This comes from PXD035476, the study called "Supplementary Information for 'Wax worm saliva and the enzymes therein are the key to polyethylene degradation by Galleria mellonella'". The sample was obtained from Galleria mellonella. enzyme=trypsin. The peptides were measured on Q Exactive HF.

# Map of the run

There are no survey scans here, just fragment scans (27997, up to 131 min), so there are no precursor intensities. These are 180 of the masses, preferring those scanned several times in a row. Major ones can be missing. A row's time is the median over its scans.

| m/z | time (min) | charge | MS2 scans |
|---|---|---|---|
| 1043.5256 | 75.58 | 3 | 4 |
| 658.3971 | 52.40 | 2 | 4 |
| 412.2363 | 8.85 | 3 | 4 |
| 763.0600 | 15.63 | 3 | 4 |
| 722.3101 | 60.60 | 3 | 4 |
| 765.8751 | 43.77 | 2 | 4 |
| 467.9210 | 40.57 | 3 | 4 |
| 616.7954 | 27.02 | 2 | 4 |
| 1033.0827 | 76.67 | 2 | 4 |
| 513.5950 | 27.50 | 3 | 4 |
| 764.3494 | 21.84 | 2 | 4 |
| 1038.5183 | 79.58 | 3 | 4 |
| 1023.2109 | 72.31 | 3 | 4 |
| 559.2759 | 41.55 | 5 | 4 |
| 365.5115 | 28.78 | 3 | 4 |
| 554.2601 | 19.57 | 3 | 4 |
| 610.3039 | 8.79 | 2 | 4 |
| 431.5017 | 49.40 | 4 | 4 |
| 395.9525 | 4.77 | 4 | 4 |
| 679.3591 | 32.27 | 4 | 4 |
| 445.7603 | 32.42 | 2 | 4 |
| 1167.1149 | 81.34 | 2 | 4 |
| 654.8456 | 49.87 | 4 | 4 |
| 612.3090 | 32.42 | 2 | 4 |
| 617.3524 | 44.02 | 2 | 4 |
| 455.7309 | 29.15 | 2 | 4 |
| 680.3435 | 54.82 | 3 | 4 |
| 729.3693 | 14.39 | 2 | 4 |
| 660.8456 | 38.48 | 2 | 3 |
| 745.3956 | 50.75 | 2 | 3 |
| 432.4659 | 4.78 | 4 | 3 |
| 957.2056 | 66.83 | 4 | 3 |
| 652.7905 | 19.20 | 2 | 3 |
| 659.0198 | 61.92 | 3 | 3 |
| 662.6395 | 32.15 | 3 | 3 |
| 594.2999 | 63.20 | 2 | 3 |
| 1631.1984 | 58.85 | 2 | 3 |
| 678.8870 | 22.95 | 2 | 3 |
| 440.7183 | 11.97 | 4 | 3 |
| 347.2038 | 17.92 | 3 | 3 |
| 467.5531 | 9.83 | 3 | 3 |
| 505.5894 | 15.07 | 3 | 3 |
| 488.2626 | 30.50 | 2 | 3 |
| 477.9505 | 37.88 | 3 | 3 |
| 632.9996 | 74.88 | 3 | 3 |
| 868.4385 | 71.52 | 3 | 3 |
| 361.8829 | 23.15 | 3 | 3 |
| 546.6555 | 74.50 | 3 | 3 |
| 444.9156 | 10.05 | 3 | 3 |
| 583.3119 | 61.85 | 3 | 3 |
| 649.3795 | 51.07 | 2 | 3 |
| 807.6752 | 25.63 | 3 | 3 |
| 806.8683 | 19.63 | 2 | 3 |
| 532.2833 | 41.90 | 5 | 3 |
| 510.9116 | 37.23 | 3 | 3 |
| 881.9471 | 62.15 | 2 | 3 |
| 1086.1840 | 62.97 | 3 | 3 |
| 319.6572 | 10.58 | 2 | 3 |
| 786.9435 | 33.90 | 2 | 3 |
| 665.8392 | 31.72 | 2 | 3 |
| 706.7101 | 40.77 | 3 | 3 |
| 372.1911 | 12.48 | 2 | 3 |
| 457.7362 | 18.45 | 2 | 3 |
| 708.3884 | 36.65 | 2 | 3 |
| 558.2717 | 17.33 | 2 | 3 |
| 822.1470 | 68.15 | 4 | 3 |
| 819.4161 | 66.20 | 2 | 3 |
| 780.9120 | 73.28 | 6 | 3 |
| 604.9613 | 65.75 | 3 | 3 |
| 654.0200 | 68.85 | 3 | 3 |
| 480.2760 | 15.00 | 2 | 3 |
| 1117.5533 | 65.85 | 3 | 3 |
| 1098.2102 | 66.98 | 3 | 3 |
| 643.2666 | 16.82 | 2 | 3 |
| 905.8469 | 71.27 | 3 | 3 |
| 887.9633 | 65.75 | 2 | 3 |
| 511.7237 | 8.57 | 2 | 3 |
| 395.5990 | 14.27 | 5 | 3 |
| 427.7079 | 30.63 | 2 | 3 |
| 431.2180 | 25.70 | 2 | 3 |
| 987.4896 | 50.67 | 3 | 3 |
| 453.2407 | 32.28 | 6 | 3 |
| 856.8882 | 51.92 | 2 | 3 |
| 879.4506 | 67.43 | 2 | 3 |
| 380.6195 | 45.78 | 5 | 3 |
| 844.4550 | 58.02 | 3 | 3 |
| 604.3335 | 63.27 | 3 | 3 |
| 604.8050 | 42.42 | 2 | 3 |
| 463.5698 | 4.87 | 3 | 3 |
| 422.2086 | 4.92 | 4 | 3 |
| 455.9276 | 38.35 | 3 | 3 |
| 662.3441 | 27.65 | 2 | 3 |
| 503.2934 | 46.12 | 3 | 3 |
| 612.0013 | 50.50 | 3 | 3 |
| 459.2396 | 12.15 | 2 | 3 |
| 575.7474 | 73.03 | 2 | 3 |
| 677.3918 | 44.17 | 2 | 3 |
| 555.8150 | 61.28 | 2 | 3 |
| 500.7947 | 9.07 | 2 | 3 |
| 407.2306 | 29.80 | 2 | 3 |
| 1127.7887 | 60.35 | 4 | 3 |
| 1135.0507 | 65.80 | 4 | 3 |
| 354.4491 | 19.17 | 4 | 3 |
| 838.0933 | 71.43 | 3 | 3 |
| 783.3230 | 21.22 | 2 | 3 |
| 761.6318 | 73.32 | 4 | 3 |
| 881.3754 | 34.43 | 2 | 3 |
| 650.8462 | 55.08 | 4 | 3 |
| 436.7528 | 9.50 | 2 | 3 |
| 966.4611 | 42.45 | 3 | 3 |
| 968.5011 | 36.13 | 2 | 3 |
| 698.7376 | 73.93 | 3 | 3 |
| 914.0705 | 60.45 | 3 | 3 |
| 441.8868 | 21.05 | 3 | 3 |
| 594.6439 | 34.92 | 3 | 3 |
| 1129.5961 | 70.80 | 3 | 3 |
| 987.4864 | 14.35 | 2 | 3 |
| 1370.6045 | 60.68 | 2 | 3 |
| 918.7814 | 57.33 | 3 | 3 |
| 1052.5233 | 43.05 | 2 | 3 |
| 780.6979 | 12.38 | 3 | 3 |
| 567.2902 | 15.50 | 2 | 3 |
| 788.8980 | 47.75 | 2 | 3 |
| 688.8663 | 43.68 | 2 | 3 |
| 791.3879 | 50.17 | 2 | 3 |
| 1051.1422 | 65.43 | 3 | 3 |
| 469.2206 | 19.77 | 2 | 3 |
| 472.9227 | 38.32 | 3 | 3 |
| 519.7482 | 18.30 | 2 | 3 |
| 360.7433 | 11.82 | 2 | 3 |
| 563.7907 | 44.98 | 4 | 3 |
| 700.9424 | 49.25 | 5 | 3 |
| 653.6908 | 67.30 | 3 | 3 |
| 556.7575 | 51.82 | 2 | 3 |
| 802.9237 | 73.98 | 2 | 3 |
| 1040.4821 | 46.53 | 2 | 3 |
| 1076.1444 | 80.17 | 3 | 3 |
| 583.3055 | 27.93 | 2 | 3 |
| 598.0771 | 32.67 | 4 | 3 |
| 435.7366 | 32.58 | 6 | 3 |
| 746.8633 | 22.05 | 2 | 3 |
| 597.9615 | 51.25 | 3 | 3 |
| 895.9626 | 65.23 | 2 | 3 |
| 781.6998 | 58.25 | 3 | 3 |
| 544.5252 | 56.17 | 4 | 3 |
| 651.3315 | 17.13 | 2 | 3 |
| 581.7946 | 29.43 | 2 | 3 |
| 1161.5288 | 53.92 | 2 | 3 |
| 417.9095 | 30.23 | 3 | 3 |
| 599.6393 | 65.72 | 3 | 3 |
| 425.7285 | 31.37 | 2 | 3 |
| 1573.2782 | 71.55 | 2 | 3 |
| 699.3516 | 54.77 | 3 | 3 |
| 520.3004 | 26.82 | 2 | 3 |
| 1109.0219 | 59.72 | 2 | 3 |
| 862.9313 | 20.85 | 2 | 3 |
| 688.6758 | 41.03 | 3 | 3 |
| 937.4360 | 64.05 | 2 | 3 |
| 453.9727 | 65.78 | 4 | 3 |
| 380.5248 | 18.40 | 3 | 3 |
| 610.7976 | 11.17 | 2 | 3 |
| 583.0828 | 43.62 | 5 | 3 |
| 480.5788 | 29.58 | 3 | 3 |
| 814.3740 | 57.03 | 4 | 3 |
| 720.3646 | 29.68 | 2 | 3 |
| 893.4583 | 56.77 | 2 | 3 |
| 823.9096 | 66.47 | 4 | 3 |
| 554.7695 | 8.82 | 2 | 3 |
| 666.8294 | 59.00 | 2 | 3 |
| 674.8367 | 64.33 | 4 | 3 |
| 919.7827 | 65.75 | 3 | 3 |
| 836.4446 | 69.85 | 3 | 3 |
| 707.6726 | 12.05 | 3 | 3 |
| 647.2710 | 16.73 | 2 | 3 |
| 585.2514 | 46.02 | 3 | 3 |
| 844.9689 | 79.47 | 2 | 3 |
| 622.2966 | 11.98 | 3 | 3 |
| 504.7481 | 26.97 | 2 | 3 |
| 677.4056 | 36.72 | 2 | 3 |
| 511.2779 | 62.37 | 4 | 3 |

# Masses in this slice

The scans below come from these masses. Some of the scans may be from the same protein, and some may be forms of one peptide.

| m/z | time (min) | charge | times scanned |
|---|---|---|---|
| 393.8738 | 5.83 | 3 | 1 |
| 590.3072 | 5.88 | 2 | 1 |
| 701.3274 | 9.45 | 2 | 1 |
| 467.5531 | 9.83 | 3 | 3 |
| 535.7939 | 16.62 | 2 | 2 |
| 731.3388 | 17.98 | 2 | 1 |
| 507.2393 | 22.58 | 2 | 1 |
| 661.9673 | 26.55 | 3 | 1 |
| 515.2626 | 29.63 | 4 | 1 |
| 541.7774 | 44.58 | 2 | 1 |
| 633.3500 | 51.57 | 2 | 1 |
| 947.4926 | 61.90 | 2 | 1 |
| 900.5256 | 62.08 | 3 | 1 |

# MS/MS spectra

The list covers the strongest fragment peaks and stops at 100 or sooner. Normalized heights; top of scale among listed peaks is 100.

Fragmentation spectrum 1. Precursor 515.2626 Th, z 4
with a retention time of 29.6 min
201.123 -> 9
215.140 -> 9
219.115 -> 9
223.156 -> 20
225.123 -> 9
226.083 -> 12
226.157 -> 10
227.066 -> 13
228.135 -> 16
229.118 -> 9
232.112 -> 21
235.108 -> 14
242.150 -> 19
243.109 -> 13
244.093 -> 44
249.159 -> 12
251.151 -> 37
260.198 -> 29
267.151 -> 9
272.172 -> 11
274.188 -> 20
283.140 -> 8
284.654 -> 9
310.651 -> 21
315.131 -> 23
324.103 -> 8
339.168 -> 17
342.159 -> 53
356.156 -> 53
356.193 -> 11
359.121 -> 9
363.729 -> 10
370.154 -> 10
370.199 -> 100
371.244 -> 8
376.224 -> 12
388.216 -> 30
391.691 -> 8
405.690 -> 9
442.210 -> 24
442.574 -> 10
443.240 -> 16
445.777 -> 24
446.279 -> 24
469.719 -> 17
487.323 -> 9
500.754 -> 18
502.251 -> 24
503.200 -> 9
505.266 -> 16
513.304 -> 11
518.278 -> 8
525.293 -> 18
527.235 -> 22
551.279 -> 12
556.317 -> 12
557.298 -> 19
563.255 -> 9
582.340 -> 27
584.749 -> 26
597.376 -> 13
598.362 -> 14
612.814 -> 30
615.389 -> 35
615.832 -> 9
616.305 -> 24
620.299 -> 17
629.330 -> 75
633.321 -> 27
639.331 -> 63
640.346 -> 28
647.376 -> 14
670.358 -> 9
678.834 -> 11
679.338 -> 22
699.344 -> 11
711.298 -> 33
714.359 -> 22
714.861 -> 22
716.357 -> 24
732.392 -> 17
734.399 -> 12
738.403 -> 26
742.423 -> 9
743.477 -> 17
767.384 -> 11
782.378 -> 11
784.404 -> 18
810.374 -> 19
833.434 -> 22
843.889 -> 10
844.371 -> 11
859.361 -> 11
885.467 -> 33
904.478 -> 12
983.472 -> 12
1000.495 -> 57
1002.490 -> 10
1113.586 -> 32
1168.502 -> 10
Rank 1: HLHYC[Carbamidomethyl]VQDDFKQNILK [firm, 99%]
From: Proclotting enzyme-like (LOC113510248, A0ABM3MS10)
What each peak is: 260.198 [y(2)], 487.323 [y(4)], 615.389 [y(5)], 743.477 [y(6)], 445.777 [y(7)^2], 251.151 [b(2)], 388.216 [b(3)], 551.279 [b(4)], 711.298 [b(5)], 356.156 [b(5)^2], 810.374 [b(6)], 405.690 [b(6)^2], 469.719 [b(7)^2], 527.235 [b(8)^2], 1168.502 [b(9)], 584.749 [b(9)^2], 598.362 [y(5)-17], 363.729 [y(6)-17^2], 615.832 [y(10)-18^2], 370.199 [b(3)-18], 223.156 [a(2)], 782.378 [a(6)], 356.193 [internal QNI], 359.121 [internal QDD], 446.279 [y(7)^2 M+1]
Probably co-isolated: IADQLDFVNHNVR (3+), giving 274.188 [y(2)], 525.293 [y(4)], 639.331 [y(5)], 738.403 [y(6)], 885.467 [y(7)], 1000.495 [y(8)], 1113.586 [y(9)]

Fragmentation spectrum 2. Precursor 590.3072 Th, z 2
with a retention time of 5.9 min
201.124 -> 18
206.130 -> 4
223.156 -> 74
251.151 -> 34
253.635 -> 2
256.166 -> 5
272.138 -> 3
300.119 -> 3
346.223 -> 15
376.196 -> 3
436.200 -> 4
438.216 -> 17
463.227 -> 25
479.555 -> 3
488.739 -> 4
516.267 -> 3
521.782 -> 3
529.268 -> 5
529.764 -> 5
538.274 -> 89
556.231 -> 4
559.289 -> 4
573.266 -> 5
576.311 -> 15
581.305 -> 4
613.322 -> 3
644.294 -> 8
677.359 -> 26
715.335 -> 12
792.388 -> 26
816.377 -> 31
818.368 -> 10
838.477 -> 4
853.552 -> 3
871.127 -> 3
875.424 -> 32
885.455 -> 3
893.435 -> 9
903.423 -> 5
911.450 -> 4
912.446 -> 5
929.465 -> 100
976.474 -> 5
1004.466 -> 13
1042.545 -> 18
Rank 1: HILTAAHC[Carbamidomethyl]TR [firm, 99%]
From: Proclotting enzyme-like (LOC113510248, A0ABM3MS10)
What each peak is: 436.200 [y(3)], 573.266 [y(4)], 644.294 [y(5)], 715.335 [y(6)], 816.377 [y(7)], 929.465 [y(8)], 1042.545 [y(9)], 521.782 [y(9)^2], 251.151 [b(2)], 556.231 [y(4)-17], 911.450 [y(8)-18], 912.446 [y(8)-17], 346.223 [b(3)-18], 223.156 [a(2)], 581.305 [precursor-18^2]

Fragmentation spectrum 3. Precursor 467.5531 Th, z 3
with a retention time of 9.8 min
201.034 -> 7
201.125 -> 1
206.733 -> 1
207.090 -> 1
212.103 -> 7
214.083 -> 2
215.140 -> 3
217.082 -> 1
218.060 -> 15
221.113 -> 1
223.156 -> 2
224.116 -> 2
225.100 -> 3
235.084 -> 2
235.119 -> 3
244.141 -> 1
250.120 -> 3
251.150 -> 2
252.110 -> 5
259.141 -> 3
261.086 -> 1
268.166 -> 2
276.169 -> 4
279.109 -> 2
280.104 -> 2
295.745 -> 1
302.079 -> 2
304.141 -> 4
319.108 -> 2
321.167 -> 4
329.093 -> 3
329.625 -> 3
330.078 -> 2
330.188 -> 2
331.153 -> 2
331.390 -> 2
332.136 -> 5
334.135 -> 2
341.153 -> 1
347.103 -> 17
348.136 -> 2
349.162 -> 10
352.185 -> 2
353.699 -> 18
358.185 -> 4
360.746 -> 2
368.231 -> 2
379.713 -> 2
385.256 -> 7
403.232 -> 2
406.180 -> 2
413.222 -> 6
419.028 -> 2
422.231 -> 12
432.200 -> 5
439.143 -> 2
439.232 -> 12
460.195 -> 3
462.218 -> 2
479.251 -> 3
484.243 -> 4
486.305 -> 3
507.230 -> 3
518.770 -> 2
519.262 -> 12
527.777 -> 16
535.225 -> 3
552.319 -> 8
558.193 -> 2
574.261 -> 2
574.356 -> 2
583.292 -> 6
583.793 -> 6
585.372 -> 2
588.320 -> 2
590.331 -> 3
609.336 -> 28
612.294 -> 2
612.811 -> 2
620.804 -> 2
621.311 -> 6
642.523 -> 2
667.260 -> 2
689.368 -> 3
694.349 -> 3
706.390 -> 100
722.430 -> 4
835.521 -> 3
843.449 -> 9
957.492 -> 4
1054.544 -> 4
Rank 1: C[Carbamidomethyl]GEPNHPGIYTR [firm, 99%]
From: Proclotting enzyme-like (LOC113510248, A0ABM3MS10)
What each peak is: 276.169 [y(2)], 439.232 [y(3)], 552.319 [y(4)], 609.336 [y(5)], 706.390 [y(6)], 353.699 [y(6)^2], 843.449 [y(7)], 422.231 [y(7)^2], 957.492 [y(8)], 479.251 [y(8)^2], 1054.544 [y(9)], 527.777 [y(9)^2], 352.185 [y(9)^3], 620.804 [y(11)^2], 218.060 [b(2)], 347.103 [b(3)], 558.193 [b(5)], 348.136 [b(6)^2], 259.141 [y(2)-17], 689.368 [y(6)-17], 413.222 [y(7)-18^2], 518.770 [y(9)-18^2], 519.262 [y(9)-17^2], 583.292 [y(10)-18^2], 612.294 [y(11)-17^2], 329.093 [b(3)-18], 319.108 [a(3)], 212.103 [internal PN], 224.116 [internal NH-28], 235.119 [internal HP], 252.110 [internal NH], 268.166 [internal PGI], 349.162 [internal PNH], 583.793 [y(10)-18^2 M+1]
Probably co-isolated: RSNTDDDSHLHVTPIR (4+), giving 244.141 [b(2)], 358.185 [b(3)], 385.256 [y(3)], 486.305 [y(4)], 574.261 [b(5)], 585.372 [y(5)], 722.430 [y(6)], 835.521 [y(7)]

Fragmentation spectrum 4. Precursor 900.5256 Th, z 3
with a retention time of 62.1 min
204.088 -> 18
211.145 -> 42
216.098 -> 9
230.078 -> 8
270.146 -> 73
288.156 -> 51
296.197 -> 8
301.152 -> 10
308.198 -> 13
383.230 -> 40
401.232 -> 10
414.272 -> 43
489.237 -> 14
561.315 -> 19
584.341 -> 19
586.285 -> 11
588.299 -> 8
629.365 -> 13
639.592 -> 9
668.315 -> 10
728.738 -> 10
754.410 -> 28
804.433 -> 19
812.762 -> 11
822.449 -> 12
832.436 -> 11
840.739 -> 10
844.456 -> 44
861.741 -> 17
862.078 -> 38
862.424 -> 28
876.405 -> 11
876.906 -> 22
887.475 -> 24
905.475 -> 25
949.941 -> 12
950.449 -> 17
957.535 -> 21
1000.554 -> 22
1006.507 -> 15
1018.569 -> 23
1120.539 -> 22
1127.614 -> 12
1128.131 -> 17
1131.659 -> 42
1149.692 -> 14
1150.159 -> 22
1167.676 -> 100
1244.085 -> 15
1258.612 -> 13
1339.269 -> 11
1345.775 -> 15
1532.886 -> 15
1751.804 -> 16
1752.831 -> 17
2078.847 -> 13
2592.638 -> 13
Rank 1: SVTIPVIGGHSGVTIIPLLSQSQPAVK with an M+1 precursor [good, 90%]
From: Malate dehydrogenase (LOC113522124, A0ABM3MKB2)
What each peak is: 414.272 [y(4)], 629.365 [y(6)], 844.456 [y(8)], 957.535 [y(9)], 1167.676 [y(11)], 584.341 [y(11)^2], 288.156 [b(3)], 270.146 [b(3)-18], 383.230 [b(4)-18], 561.315 [internal PVIGGH]

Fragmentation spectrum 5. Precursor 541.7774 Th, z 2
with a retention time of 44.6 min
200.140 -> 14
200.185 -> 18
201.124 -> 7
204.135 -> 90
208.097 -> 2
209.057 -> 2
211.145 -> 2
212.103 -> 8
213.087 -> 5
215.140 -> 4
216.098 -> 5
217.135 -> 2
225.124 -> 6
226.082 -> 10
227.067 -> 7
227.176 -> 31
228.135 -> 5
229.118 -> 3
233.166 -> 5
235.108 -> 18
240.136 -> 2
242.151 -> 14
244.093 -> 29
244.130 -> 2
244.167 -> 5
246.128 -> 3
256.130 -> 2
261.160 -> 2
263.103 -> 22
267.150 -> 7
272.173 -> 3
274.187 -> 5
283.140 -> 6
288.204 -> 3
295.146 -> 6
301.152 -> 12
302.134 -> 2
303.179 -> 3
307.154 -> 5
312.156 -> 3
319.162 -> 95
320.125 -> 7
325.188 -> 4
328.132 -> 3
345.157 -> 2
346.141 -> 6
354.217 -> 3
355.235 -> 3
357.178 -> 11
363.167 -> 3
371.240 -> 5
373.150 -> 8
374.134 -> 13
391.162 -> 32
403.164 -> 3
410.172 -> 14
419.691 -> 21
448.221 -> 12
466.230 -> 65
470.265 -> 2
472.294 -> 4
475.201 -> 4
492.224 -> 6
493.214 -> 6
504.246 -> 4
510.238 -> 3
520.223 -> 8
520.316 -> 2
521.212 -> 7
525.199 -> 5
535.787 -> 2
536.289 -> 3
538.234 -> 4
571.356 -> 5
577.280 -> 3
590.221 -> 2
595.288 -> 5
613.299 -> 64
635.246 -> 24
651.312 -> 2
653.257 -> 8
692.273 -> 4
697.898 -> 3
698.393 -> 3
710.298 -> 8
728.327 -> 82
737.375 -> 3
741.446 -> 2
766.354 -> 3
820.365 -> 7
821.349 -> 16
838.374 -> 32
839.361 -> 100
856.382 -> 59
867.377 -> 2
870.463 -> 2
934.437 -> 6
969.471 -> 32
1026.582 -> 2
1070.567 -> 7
Rank 1: unidentified

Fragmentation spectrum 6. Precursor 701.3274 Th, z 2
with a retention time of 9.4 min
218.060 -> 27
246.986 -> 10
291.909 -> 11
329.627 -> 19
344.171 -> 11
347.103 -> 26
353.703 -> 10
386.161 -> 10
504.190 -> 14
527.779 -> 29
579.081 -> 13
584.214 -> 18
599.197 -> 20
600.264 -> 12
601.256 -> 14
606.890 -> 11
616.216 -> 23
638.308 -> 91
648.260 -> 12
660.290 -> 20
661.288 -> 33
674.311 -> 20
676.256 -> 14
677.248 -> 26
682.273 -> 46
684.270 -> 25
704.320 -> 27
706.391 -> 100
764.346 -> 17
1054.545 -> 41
Rank 1: C[Carbamidomethyl]GEPNHPGIYTR with an M+1 precursor [tentative, 55%]; or other [tentative, 45%]
From: Proclotting enzyme-like (LOC113510248, A0ABM3MS10), if the peptide is right
What each peak is: 706.391 [y(6)], 353.703 [y(6)^2], 1054.545 [y(9)], 527.779 [y(9)^2], 218.060 [b(2)], 347.103 [b(3)], 677.248 [b(6)-18]

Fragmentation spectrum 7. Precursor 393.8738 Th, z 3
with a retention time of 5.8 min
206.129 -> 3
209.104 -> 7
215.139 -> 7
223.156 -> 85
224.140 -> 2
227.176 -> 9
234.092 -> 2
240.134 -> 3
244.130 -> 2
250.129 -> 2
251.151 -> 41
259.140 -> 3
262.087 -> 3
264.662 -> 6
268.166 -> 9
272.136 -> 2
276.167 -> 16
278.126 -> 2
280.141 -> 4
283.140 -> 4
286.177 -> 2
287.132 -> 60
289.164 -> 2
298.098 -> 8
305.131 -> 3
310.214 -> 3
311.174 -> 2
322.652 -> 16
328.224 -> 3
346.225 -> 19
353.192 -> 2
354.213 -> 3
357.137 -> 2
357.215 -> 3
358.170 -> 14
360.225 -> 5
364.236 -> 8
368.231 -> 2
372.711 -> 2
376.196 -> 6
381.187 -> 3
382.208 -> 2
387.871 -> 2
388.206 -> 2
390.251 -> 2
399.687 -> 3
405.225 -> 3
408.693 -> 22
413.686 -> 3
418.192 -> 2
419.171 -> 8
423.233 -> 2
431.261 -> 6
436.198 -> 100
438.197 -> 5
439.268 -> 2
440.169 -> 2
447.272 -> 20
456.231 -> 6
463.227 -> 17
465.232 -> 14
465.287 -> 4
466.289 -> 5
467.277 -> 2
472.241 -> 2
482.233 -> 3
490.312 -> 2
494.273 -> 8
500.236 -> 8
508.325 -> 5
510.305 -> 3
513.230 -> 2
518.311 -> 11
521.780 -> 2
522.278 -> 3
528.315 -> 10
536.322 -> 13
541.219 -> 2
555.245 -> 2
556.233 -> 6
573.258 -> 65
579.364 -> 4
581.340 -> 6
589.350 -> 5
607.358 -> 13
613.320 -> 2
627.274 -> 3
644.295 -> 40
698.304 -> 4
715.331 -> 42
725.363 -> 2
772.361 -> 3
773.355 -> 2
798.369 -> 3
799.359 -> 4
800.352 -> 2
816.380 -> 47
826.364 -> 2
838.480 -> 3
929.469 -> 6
Same neutral mass as scan 2, at another charge and at about the same time. Shared peaks include that scan's b(2), y(3), y(4), y(5), y(6), y(7), y(8) and y(9)^2.
Rank 1: HILTAAHC[Carbamidomethyl]TR [firm, 99%]
From: Proclotting enzyme-like (LOC113510248, A0ABM3MS10)
What each peak is: 276.167 [y(2)], 436.198 [y(3)], 573.258 [y(4)], 287.132 [y(4)^2], 644.295 [y(5)], 322.652 [y(5)^2], 715.331 [y(6)], 358.170 [y(6)^2], 816.380 [y(7)], 408.693 [y(7)^2], 929.469 [y(8)], 465.232 [y(8)^2], 521.780 [y(9)^2], 251.151 [b(2)], 364.236 [b(3)], 465.287 [b(4)], 536.322 [b(5)], 607.358 [b(6)], 372.711 [b(7)^2], 259.140 [y(2)-17], 418.192 [y(3)-18], 419.171 [y(3)-17], 555.245 [y(4)-18], 556.233 [y(4)-17], 278.126 [y(4)-18^2], 627.274 [y(5)-17], 698.304 [y(6)-17], 798.369 [y(7)-18], 799.359 [y(7)-17], 399.687 [y(7)-18^2], 456.231 [y(8)-18^2], 346.225 [b(3)-18], 447.272 [b(4)-18], 224.140 [b(4)-18^2], 518.311 [b(5)-18], 589.350 [b(6)-18], 223.156 [a(2)], 508.325 [a(5)], 579.364 [a(6)], 387.871 [precursor-18^3], 209.104 [internal AH], 215.139 [internal LT], 227.176 [internal IL], 234.092 [internal C[Carbamidomethyl]T-28], 244.130 [internal TAA], 262.087 [internal C[Carbamidomethyl]T], 268.166 [internal LTA-18], 280.141 [internal AAH], 286.177 [internal LTA], 298.098 [internal HC[Carbamidomethyl]], 310.214 [internal ILT-18], 328.224 [internal ILT], 357.215 [internal LTAA], 381.187 [internal TAAH], 440.169 [internal AAHC[Carbamidomethyl]], 388.206 [precursor-18^3 M+1]

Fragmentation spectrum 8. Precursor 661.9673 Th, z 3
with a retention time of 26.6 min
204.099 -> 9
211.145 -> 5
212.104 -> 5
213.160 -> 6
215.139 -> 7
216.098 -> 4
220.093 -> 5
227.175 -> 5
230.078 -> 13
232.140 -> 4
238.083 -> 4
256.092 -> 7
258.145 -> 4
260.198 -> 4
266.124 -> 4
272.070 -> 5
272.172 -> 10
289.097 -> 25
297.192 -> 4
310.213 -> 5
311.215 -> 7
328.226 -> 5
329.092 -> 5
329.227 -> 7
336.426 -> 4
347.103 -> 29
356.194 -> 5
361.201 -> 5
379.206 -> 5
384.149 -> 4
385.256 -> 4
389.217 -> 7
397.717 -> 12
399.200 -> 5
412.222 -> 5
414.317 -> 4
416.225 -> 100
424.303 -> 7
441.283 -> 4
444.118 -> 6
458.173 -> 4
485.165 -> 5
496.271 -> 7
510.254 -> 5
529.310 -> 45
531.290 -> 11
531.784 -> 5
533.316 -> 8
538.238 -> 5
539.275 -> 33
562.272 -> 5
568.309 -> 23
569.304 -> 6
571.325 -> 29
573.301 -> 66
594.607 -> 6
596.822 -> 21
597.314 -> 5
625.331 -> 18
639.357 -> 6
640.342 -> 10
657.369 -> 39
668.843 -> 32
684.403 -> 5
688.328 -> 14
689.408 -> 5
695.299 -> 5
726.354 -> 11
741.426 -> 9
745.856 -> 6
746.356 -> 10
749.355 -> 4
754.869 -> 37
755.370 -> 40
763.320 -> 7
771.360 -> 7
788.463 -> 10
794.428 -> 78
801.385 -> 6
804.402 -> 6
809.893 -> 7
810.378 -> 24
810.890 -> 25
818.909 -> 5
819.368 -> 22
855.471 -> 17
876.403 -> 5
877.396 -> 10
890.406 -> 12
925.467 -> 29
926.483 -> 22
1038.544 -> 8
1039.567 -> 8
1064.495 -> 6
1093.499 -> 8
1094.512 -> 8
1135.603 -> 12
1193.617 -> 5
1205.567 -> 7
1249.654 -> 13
Rank 1: DAC[Carbamidomethyl]QGDSGGPLMHQLPSGR with an M+1 precursor [firm, 99%]
From: Proclotting enzyme-like (LOC113510248, A0ABM3MS10)
What each peak is: 232.140 [y(2)], 416.225 [y(4)], 529.310 [y(5)], 657.369 [y(6)], 794.428 [y(7)], 397.717 [y(7)^2], 925.467 [y(8)], 1038.544 [y(9)], 1135.603 [y(10)], 568.309 [y(10)^2], 596.822 [y(11)^2], 1249.654 [y(12)], 625.331 [y(12)^2], 668.843 [y(13)^2], 726.354 [y(14)^2], 754.869 [y(15)^2], 818.909 [y(16)^2], 347.103 [b(3)], 399.200 [y(4)-17], 639.357 [y(6)-18], 640.342 [y(6)-17], 745.856 [y(15)-18^2], 746.356 [y(15)-17^2], 809.893 [y(16)-18^2], 810.378 [y(16)-17^2], 890.406 [y(17)-17^2], 329.092 [b(3)-18], 211.145 [internal PL], 212.104 [internal GGP], 266.124 [internal HQ], 289.097 [internal C[Carbamidomethyl]Q], 379.206 [internal HQL], 510.254 [internal LMHQ], 755.370 [y(15)^2 M+1]

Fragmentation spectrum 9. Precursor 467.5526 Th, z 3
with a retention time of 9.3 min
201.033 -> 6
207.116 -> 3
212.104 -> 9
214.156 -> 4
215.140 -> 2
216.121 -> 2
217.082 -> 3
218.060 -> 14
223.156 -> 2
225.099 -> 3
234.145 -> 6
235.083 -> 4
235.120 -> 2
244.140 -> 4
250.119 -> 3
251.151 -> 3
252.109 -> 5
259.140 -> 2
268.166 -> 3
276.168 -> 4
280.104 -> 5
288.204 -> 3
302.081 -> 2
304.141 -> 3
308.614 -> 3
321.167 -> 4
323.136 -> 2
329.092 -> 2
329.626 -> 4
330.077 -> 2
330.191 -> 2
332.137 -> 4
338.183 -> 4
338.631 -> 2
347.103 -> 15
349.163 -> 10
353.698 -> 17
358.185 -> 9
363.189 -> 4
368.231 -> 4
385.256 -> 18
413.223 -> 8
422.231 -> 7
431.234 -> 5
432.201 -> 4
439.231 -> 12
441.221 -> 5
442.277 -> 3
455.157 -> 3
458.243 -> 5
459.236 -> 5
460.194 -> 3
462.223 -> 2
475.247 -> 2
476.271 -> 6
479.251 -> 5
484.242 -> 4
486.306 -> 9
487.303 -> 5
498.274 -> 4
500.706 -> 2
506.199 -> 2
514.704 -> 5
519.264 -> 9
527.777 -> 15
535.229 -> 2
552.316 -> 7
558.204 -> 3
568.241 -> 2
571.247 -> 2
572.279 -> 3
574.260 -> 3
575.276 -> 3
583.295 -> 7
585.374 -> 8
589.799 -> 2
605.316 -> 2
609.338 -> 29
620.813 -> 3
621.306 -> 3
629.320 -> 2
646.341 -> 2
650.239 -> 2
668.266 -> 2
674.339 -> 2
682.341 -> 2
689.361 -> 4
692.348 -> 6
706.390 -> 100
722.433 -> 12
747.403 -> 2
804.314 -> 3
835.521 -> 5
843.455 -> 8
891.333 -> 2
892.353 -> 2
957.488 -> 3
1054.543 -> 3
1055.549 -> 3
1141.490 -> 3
Same precursor as scan 3. Recurring here: that scan's y(6)^2, y(7), y(7)^2, y(8), y(8)^2, y(9), y(9)^2 and y(11)^2.
Rank 1: C[Carbamidomethyl]GEPNHPGIYTR [firm, 99%]
From: Proclotting enzyme-like (LOC113510248, A0ABM3MS10)
What each peak is: 276.168 [y(2)], 439.231 [y(3)], 552.316 [y(4)], 609.338 [y(5)], 706.390 [y(6)], 353.698 [y(6)^2], 843.455 [y(7)], 422.231 [y(7)^2], 957.488 [y(8)], 479.251 [y(8)^2], 1054.543 [y(9)], 527.777 [y(9)^2], 620.813 [y(11)^2], 218.060 [b(2)], 347.103 [b(3)], 558.204 [b(5)], 259.140 [y(2)-17], 689.361 [y(6)-17], 413.223 [y(7)-18^2], 519.264 [y(9)-17^2], 583.295 [y(10)-18^2], 329.092 [b(3)-18], 212.104 [internal PN], 235.120 [internal HP], 252.109 [internal NH], 268.166 [internal PGI], 349.163 [internal PNH], 431.234 [internal PGIY], 1055.549 [y(9) M+1]
Probably co-isolated: RSNTDDDSHLHVTPIR (4+), giving 244.140 [b(2)], 288.204 [y(2)], 358.185 [b(3)], 385.256 [y(3)], 459.236 [b(4)], 486.306 [y(4)], 574.260 [b(5)], 585.374 [y(5)], 722.433 [y(6)], 804.314 [b(7)], 835.521 [y(7)], 1141.490 [b(10)]

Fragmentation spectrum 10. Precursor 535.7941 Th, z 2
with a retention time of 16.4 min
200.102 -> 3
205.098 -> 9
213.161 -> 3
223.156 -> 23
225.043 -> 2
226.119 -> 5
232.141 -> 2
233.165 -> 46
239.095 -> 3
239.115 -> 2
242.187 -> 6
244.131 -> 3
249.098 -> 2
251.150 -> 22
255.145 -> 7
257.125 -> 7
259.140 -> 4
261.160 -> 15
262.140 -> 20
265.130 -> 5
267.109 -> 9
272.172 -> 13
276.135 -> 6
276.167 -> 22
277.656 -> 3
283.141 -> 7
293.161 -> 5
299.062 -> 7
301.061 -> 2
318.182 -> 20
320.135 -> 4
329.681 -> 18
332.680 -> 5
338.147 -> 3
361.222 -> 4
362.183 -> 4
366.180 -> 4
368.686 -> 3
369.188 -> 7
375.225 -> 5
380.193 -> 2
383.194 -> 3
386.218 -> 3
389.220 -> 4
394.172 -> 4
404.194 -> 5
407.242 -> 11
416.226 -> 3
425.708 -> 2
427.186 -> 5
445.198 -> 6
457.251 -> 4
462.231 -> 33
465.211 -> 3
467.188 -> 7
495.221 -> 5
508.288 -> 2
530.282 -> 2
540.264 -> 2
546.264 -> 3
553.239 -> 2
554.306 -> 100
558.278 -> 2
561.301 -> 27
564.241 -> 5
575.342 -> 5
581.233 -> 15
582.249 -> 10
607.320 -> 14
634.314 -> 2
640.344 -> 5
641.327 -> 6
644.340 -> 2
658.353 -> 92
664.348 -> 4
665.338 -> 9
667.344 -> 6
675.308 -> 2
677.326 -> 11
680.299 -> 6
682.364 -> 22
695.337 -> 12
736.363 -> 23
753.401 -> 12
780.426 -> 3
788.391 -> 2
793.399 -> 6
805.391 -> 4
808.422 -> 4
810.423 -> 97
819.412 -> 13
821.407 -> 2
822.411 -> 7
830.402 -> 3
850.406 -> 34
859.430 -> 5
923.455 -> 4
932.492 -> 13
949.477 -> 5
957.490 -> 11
Rank 1: LFGAQPANPR [firm, 99%]
From: Proclotting enzyme-like (LOC113510248, A0ABM3MS10)
What each peak is: 272.172 [y(2)], 386.218 [y(3)], 457.251 [y(4)], 554.306 [y(5)], 277.656 [y(5)^2], 682.364 [y(6)], 753.401 [y(7)], 810.423 [y(8)], 957.490 [y(9)], 261.160 [b(2)], 318.182 [b(3)], 389.220 [b(4)], 255.145 [y(2)-17], 369.188 [y(3)-17], 665.338 [y(6)-17], 793.399 [y(8)-17], 233.165 [a(2)], 361.222 [a(4)], 257.125 [internal GAQ], 276.135 [internal FGA], 283.141 [internal PAN], 404.194 [internal FGAQ]
Probably co-isolated: HLEDSLIDK (2+), giving 251.150 [b(2)], 262.140 [y(2)], 375.225 [y(3)], 380.193 [b(3)], 495.221 [b(4)], 575.342 [y(5)], 582.249 [b(5)], 695.337 [b(6)], 808.422 [b(7)], 819.412 [y(7)], 923.455 [b(8)], 932.492 [y(8)]

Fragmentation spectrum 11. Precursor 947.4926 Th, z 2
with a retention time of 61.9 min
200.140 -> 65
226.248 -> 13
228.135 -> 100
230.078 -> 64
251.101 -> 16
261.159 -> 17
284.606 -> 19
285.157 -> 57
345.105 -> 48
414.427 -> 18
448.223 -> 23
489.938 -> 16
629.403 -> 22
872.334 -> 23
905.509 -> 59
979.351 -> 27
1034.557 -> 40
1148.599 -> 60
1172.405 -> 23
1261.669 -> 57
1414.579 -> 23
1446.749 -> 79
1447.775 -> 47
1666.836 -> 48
Rank 1: NLGYGQLNEFEQQLLK [firm, 99%]
From: Malate dehydrogenase (LOC113522124, A0ABM3MKB2)
What each peak is: 629.403 [y(5)], 905.509 [y(7)], 1034.557 [y(8)], 1148.599 [y(9)], 1261.669 [y(10)], 1446.749 [y(12)], 1666.836 [y(14)], 228.135 [b(2)], 285.157 [b(3)], 448.223 [b(4)], 200.140 [a(2)]

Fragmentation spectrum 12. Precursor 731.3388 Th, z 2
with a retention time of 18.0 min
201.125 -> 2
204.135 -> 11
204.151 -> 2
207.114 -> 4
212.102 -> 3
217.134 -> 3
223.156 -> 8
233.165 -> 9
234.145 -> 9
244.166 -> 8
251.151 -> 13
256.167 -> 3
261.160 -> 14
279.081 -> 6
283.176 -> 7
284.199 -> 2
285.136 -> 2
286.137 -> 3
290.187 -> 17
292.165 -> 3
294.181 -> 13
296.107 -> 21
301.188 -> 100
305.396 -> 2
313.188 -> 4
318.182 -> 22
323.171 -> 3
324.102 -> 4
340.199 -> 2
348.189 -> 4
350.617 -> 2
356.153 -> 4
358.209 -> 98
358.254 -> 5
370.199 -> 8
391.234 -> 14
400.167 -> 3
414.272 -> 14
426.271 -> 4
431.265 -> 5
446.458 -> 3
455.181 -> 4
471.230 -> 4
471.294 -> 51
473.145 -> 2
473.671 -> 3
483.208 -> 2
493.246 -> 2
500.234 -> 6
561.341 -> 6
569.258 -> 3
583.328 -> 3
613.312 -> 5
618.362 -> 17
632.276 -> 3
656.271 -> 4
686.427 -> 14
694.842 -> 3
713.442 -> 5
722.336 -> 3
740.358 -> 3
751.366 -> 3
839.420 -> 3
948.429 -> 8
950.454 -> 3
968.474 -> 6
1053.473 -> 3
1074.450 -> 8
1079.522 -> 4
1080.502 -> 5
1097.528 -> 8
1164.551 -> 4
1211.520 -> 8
Rank 1: HLHYC[Carbamidomethyl]VQDDFK [speculative, 30%]; or other [fair, 70%]
From: Proclotting enzyme-like (LOC113510248, A0ABM3MS10), if the peptide is right
What each peak is: 294.181 [y(2)], 751.366 [y(6)], 1074.450 [y(8)], 1211.520 [y(9)], 251.151 [b(2)], 356.153 [b(5)^2], 1053.473 [b(8)], 370.199 [b(3)-18], 223.156 [a(2)], 722.336 [precursor-18^2]

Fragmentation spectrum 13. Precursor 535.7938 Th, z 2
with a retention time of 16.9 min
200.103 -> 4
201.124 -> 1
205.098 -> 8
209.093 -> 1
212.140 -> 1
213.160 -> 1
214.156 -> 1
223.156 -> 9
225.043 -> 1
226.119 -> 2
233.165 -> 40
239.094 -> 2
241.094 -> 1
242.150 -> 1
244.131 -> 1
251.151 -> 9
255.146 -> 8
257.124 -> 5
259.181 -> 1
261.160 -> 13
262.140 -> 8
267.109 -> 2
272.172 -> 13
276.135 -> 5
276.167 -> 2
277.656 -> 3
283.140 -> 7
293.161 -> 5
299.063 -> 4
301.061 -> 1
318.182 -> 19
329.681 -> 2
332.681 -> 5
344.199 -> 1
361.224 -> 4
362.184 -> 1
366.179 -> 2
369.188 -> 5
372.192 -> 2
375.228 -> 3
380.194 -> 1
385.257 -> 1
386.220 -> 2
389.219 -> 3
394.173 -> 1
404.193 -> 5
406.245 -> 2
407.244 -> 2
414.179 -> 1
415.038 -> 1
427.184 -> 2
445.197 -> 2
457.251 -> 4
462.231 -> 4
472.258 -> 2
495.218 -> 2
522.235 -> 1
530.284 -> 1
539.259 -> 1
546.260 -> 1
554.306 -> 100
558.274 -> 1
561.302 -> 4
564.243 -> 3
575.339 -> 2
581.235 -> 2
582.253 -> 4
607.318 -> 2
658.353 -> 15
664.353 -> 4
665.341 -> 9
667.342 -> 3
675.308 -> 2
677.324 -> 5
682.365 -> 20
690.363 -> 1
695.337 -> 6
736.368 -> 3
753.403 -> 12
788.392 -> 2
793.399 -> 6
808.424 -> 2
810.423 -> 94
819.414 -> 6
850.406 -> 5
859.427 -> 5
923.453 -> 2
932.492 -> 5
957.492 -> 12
The same precursor as scan 10. Recurring here: scan 10's y(3), y(4), y(5), y(5)^2, y(6), y(7), y(8) and y(9).
Rank 1: LFGAQPANPR [firm, 99%]
From: Proclotting enzyme-like (LOC113510248, A0ABM3MS10)
What each peak is: 272.172 [y(2)], 386.220 [y(3)], 457.251 [y(4)], 554.306 [y(5)], 277.656 [y(5)^2], 682.365 [y(6)], 753.403 [y(7)], 810.423 [y(8)], 957.492 [y(9)], 261.160 [b(2)], 318.182 [b(3)], 389.219 [b(4)], 255.146 [y(2)-17], 369.188 [y(3)-17], 665.341 [y(6)-17], 793.399 [y(8)-17], 233.165 [a(2)], 361.224 [a(4)], 200.103 [internal AQ], 205.098 [internal FG], 226.119 [internal QP], 257.124 [internal GAQ], 276.135 [internal FGA], 283.140 [internal PAN], 404.193 [internal FGAQ]
Probably co-isolated: HLEDSLIDK (2+), giving 251.151 [b(2)], 262.140 [y(2)], 375.228 [y(3)], 380.194 [b(3)], 495.218 [b(4)], 575.339 [y(5)], 582.253 [b(5)], 690.363 [y(6)], 695.337 [b(6)], 808.424 [b(7)], 819.414 [y(7)], 923.453 [b(8)], 932.492 [y(8)]

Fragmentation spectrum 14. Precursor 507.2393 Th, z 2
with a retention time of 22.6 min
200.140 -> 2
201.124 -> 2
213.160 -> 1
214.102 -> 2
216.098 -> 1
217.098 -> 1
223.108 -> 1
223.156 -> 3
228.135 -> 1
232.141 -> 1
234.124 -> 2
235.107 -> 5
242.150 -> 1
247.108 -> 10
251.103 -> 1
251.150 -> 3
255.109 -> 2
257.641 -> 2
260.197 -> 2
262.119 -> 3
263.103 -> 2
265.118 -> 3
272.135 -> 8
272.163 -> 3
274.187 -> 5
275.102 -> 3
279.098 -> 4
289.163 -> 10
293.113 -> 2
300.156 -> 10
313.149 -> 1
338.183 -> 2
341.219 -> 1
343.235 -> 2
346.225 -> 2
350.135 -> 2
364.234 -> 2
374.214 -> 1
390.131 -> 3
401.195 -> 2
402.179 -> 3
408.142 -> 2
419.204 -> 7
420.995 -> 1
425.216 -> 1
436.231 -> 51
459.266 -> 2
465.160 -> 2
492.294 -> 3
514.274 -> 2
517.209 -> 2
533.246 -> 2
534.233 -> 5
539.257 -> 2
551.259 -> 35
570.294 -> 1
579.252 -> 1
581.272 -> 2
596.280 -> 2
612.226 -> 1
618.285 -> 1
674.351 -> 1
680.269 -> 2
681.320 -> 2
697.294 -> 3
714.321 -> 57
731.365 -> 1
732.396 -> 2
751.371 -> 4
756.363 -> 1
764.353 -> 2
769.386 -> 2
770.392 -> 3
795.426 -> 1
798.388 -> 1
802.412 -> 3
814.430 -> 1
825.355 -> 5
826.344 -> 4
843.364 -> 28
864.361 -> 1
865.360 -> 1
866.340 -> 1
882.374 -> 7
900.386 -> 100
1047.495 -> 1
Rank 1: LGEYDFNR [firm, 99%]
From: Proclotting enzyme-like (LOC113510248, A0ABM3MS10)
What each peak is: 289.163 [y(2)], 436.231 [y(3)], 551.259 [y(4)], 714.321 [y(5)], 843.364 [y(6)], 900.386 [y(7)], 300.156 [b(3)], 272.135 [y(2)-17], 419.204 [y(3)-17], 533.246 [y(4)-18], 534.233 [y(4)-17], 697.294 [y(5)-17], 825.355 [y(6)-18], 826.344 [y(6)-17], 882.374 [y(7)-18], 272.163 [a(3)], 234.124 [internal FN-28], 235.107 [internal DF-28], 251.103 [internal YD-28], 262.119 [internal FN], 263.103 [internal DF], 265.118 [internal EY-28], 275.102 [internal EY-18], 279.098 [internal YD], 293.113 [internal EY], 350.135 [internal GEY], 390.131 [internal EYD-18], 408.142 [internal EYD], 465.160 [internal GEYD]

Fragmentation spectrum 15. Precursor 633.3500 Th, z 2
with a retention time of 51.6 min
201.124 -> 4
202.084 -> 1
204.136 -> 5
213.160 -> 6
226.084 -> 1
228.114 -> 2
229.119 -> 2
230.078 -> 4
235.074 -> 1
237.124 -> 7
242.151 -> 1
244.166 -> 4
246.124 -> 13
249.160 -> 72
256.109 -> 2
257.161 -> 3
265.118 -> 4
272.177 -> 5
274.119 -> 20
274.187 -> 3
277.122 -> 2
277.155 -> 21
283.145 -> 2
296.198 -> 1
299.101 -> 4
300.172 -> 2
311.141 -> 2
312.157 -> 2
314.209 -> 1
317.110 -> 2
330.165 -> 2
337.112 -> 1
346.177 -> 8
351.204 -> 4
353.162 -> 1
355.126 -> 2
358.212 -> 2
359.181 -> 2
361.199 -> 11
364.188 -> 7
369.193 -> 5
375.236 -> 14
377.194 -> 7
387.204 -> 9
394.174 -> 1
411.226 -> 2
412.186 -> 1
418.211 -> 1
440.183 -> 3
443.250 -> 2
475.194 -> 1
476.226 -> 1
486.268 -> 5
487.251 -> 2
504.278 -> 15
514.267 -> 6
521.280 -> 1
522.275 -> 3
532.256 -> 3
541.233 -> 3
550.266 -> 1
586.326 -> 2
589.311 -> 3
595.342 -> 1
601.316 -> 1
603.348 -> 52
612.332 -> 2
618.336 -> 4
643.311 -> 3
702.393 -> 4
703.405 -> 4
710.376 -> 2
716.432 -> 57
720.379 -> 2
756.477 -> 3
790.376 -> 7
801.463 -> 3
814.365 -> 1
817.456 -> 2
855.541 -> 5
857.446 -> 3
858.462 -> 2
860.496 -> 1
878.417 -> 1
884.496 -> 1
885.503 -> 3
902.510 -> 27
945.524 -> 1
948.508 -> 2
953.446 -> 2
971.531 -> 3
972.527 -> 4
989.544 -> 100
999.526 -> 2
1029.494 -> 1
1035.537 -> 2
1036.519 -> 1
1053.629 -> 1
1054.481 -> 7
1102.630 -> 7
Rank 1: YLSWIVETVR [firm, 99%]
From: Proclotting enzyme-like (LOC113510248, A0ABM3MS10)
What each peak is: 274.187 [y(2)], 375.236 [y(3)], 504.278 [y(4)], 603.348 [y(5)], 716.432 [y(6)], 902.510 [y(7)], 989.544 [y(8)], 1102.630 [y(9)], 277.155 [b(2)], 364.188 [b(3)], 550.266 [b(4)], 257.161 [y(2)-17], 358.212 [y(3)-17], 486.268 [y(4)-18], 487.251 [y(4)-17], 586.326 [y(5)-17], 884.496 [y(7)-18], 443.250 [y(7)-17^2], 971.531 [y(8)-18], 346.177 [b(3)-18], 532.256 [b(4)-18], 249.160 [a(2)], 522.275 [a(4)], 201.124 [internal LS], 213.160 [internal IV], 229.119 [internal VE], 246.124 [internal SW-28], 256.109 [internal SW-18], 272.177 [internal WI-28], 274.119 [internal SW], 300.172 [internal WI], 312.157 [internal VET-18], 330.165 [internal VET], 369.193 [internal LSW-18], 387.204 [internal LSW]

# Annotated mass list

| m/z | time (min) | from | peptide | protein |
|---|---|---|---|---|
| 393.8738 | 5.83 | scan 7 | HILTAAHC[Carbamidomethyl]TR | Proclotting enzyme-like (A0ABM3MS10) |
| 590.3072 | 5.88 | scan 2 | HILTAAHC[Carbamidomethyl]TR | Proclotting enzyme-like (A0ABM3MS10) |
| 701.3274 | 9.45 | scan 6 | C[Carbamidomethyl]GEPNHPGIYTR with an M+1 precursor (uncertain) | Proclotting enzyme-like (A0ABM3MS10), if the peptide is right |
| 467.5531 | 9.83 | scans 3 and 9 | C[Carbamidomethyl]GEPNHPGIYTR | Proclotting enzyme-like (A0ABM3MS10) |
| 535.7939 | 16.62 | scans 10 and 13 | LFGAQPANPR | Proclotting enzyme-like (A0ABM3MS10) |
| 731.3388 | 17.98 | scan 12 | HLHYC[Carbamidomethyl]VQDDFK (only a guess) | Proclotting enzyme-like (A0ABM3MS10), if the peptide is right |
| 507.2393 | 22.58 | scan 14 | LGEYDFNR | Proclotting enzyme-like (A0ABM3MS10) |
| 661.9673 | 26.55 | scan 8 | DAC[Carbamidomethyl]QGDSGGPLMHQLPSGR with an M+1 precursor | Proclotting enzyme-like (A0ABM3MS10) |
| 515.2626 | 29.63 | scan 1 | HLHYC[Carbamidomethyl]VQDDFKQNILK | Proclotting enzyme-like (A0ABM3MS10) |
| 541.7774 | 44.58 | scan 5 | unlabelled | - |
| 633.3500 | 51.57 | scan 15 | YLSWIVETVR | Proclotting enzyme-like (A0ABM3MS10) |
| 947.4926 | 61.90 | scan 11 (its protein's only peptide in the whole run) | NLGYGQLNEFEQQLLK | Malate dehydrogenase (A0ABM3MKB2) (rests on one peptide) |
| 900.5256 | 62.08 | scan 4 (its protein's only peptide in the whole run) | SVTIPVIGGHSGVTIIPLLSQSQPAVK with an M+1 precursor | Malate dehydrogenase (A0ABM3MKB2) (rests on one peptide) |

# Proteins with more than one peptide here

- Scans 1, 2, 3, 7, 8, 9, 10, 13, 14 and 15: 7 peptides of Proclotting enzyme-like (LOC113510248, A0ABM3MS10). These scans cover residues 95-110, 174-183, 209-218, 229-236, 351-369, 382-393 and 397-406 of its 407 residues. Scans 6 and 12 may belong here too.
- Scans 4 and 11: 2 peptides of Malate dehydrogenase (LOC113522124, A0ABM3MKB2). These scans cover residues 196-222 and 308-323 of its 342 residues.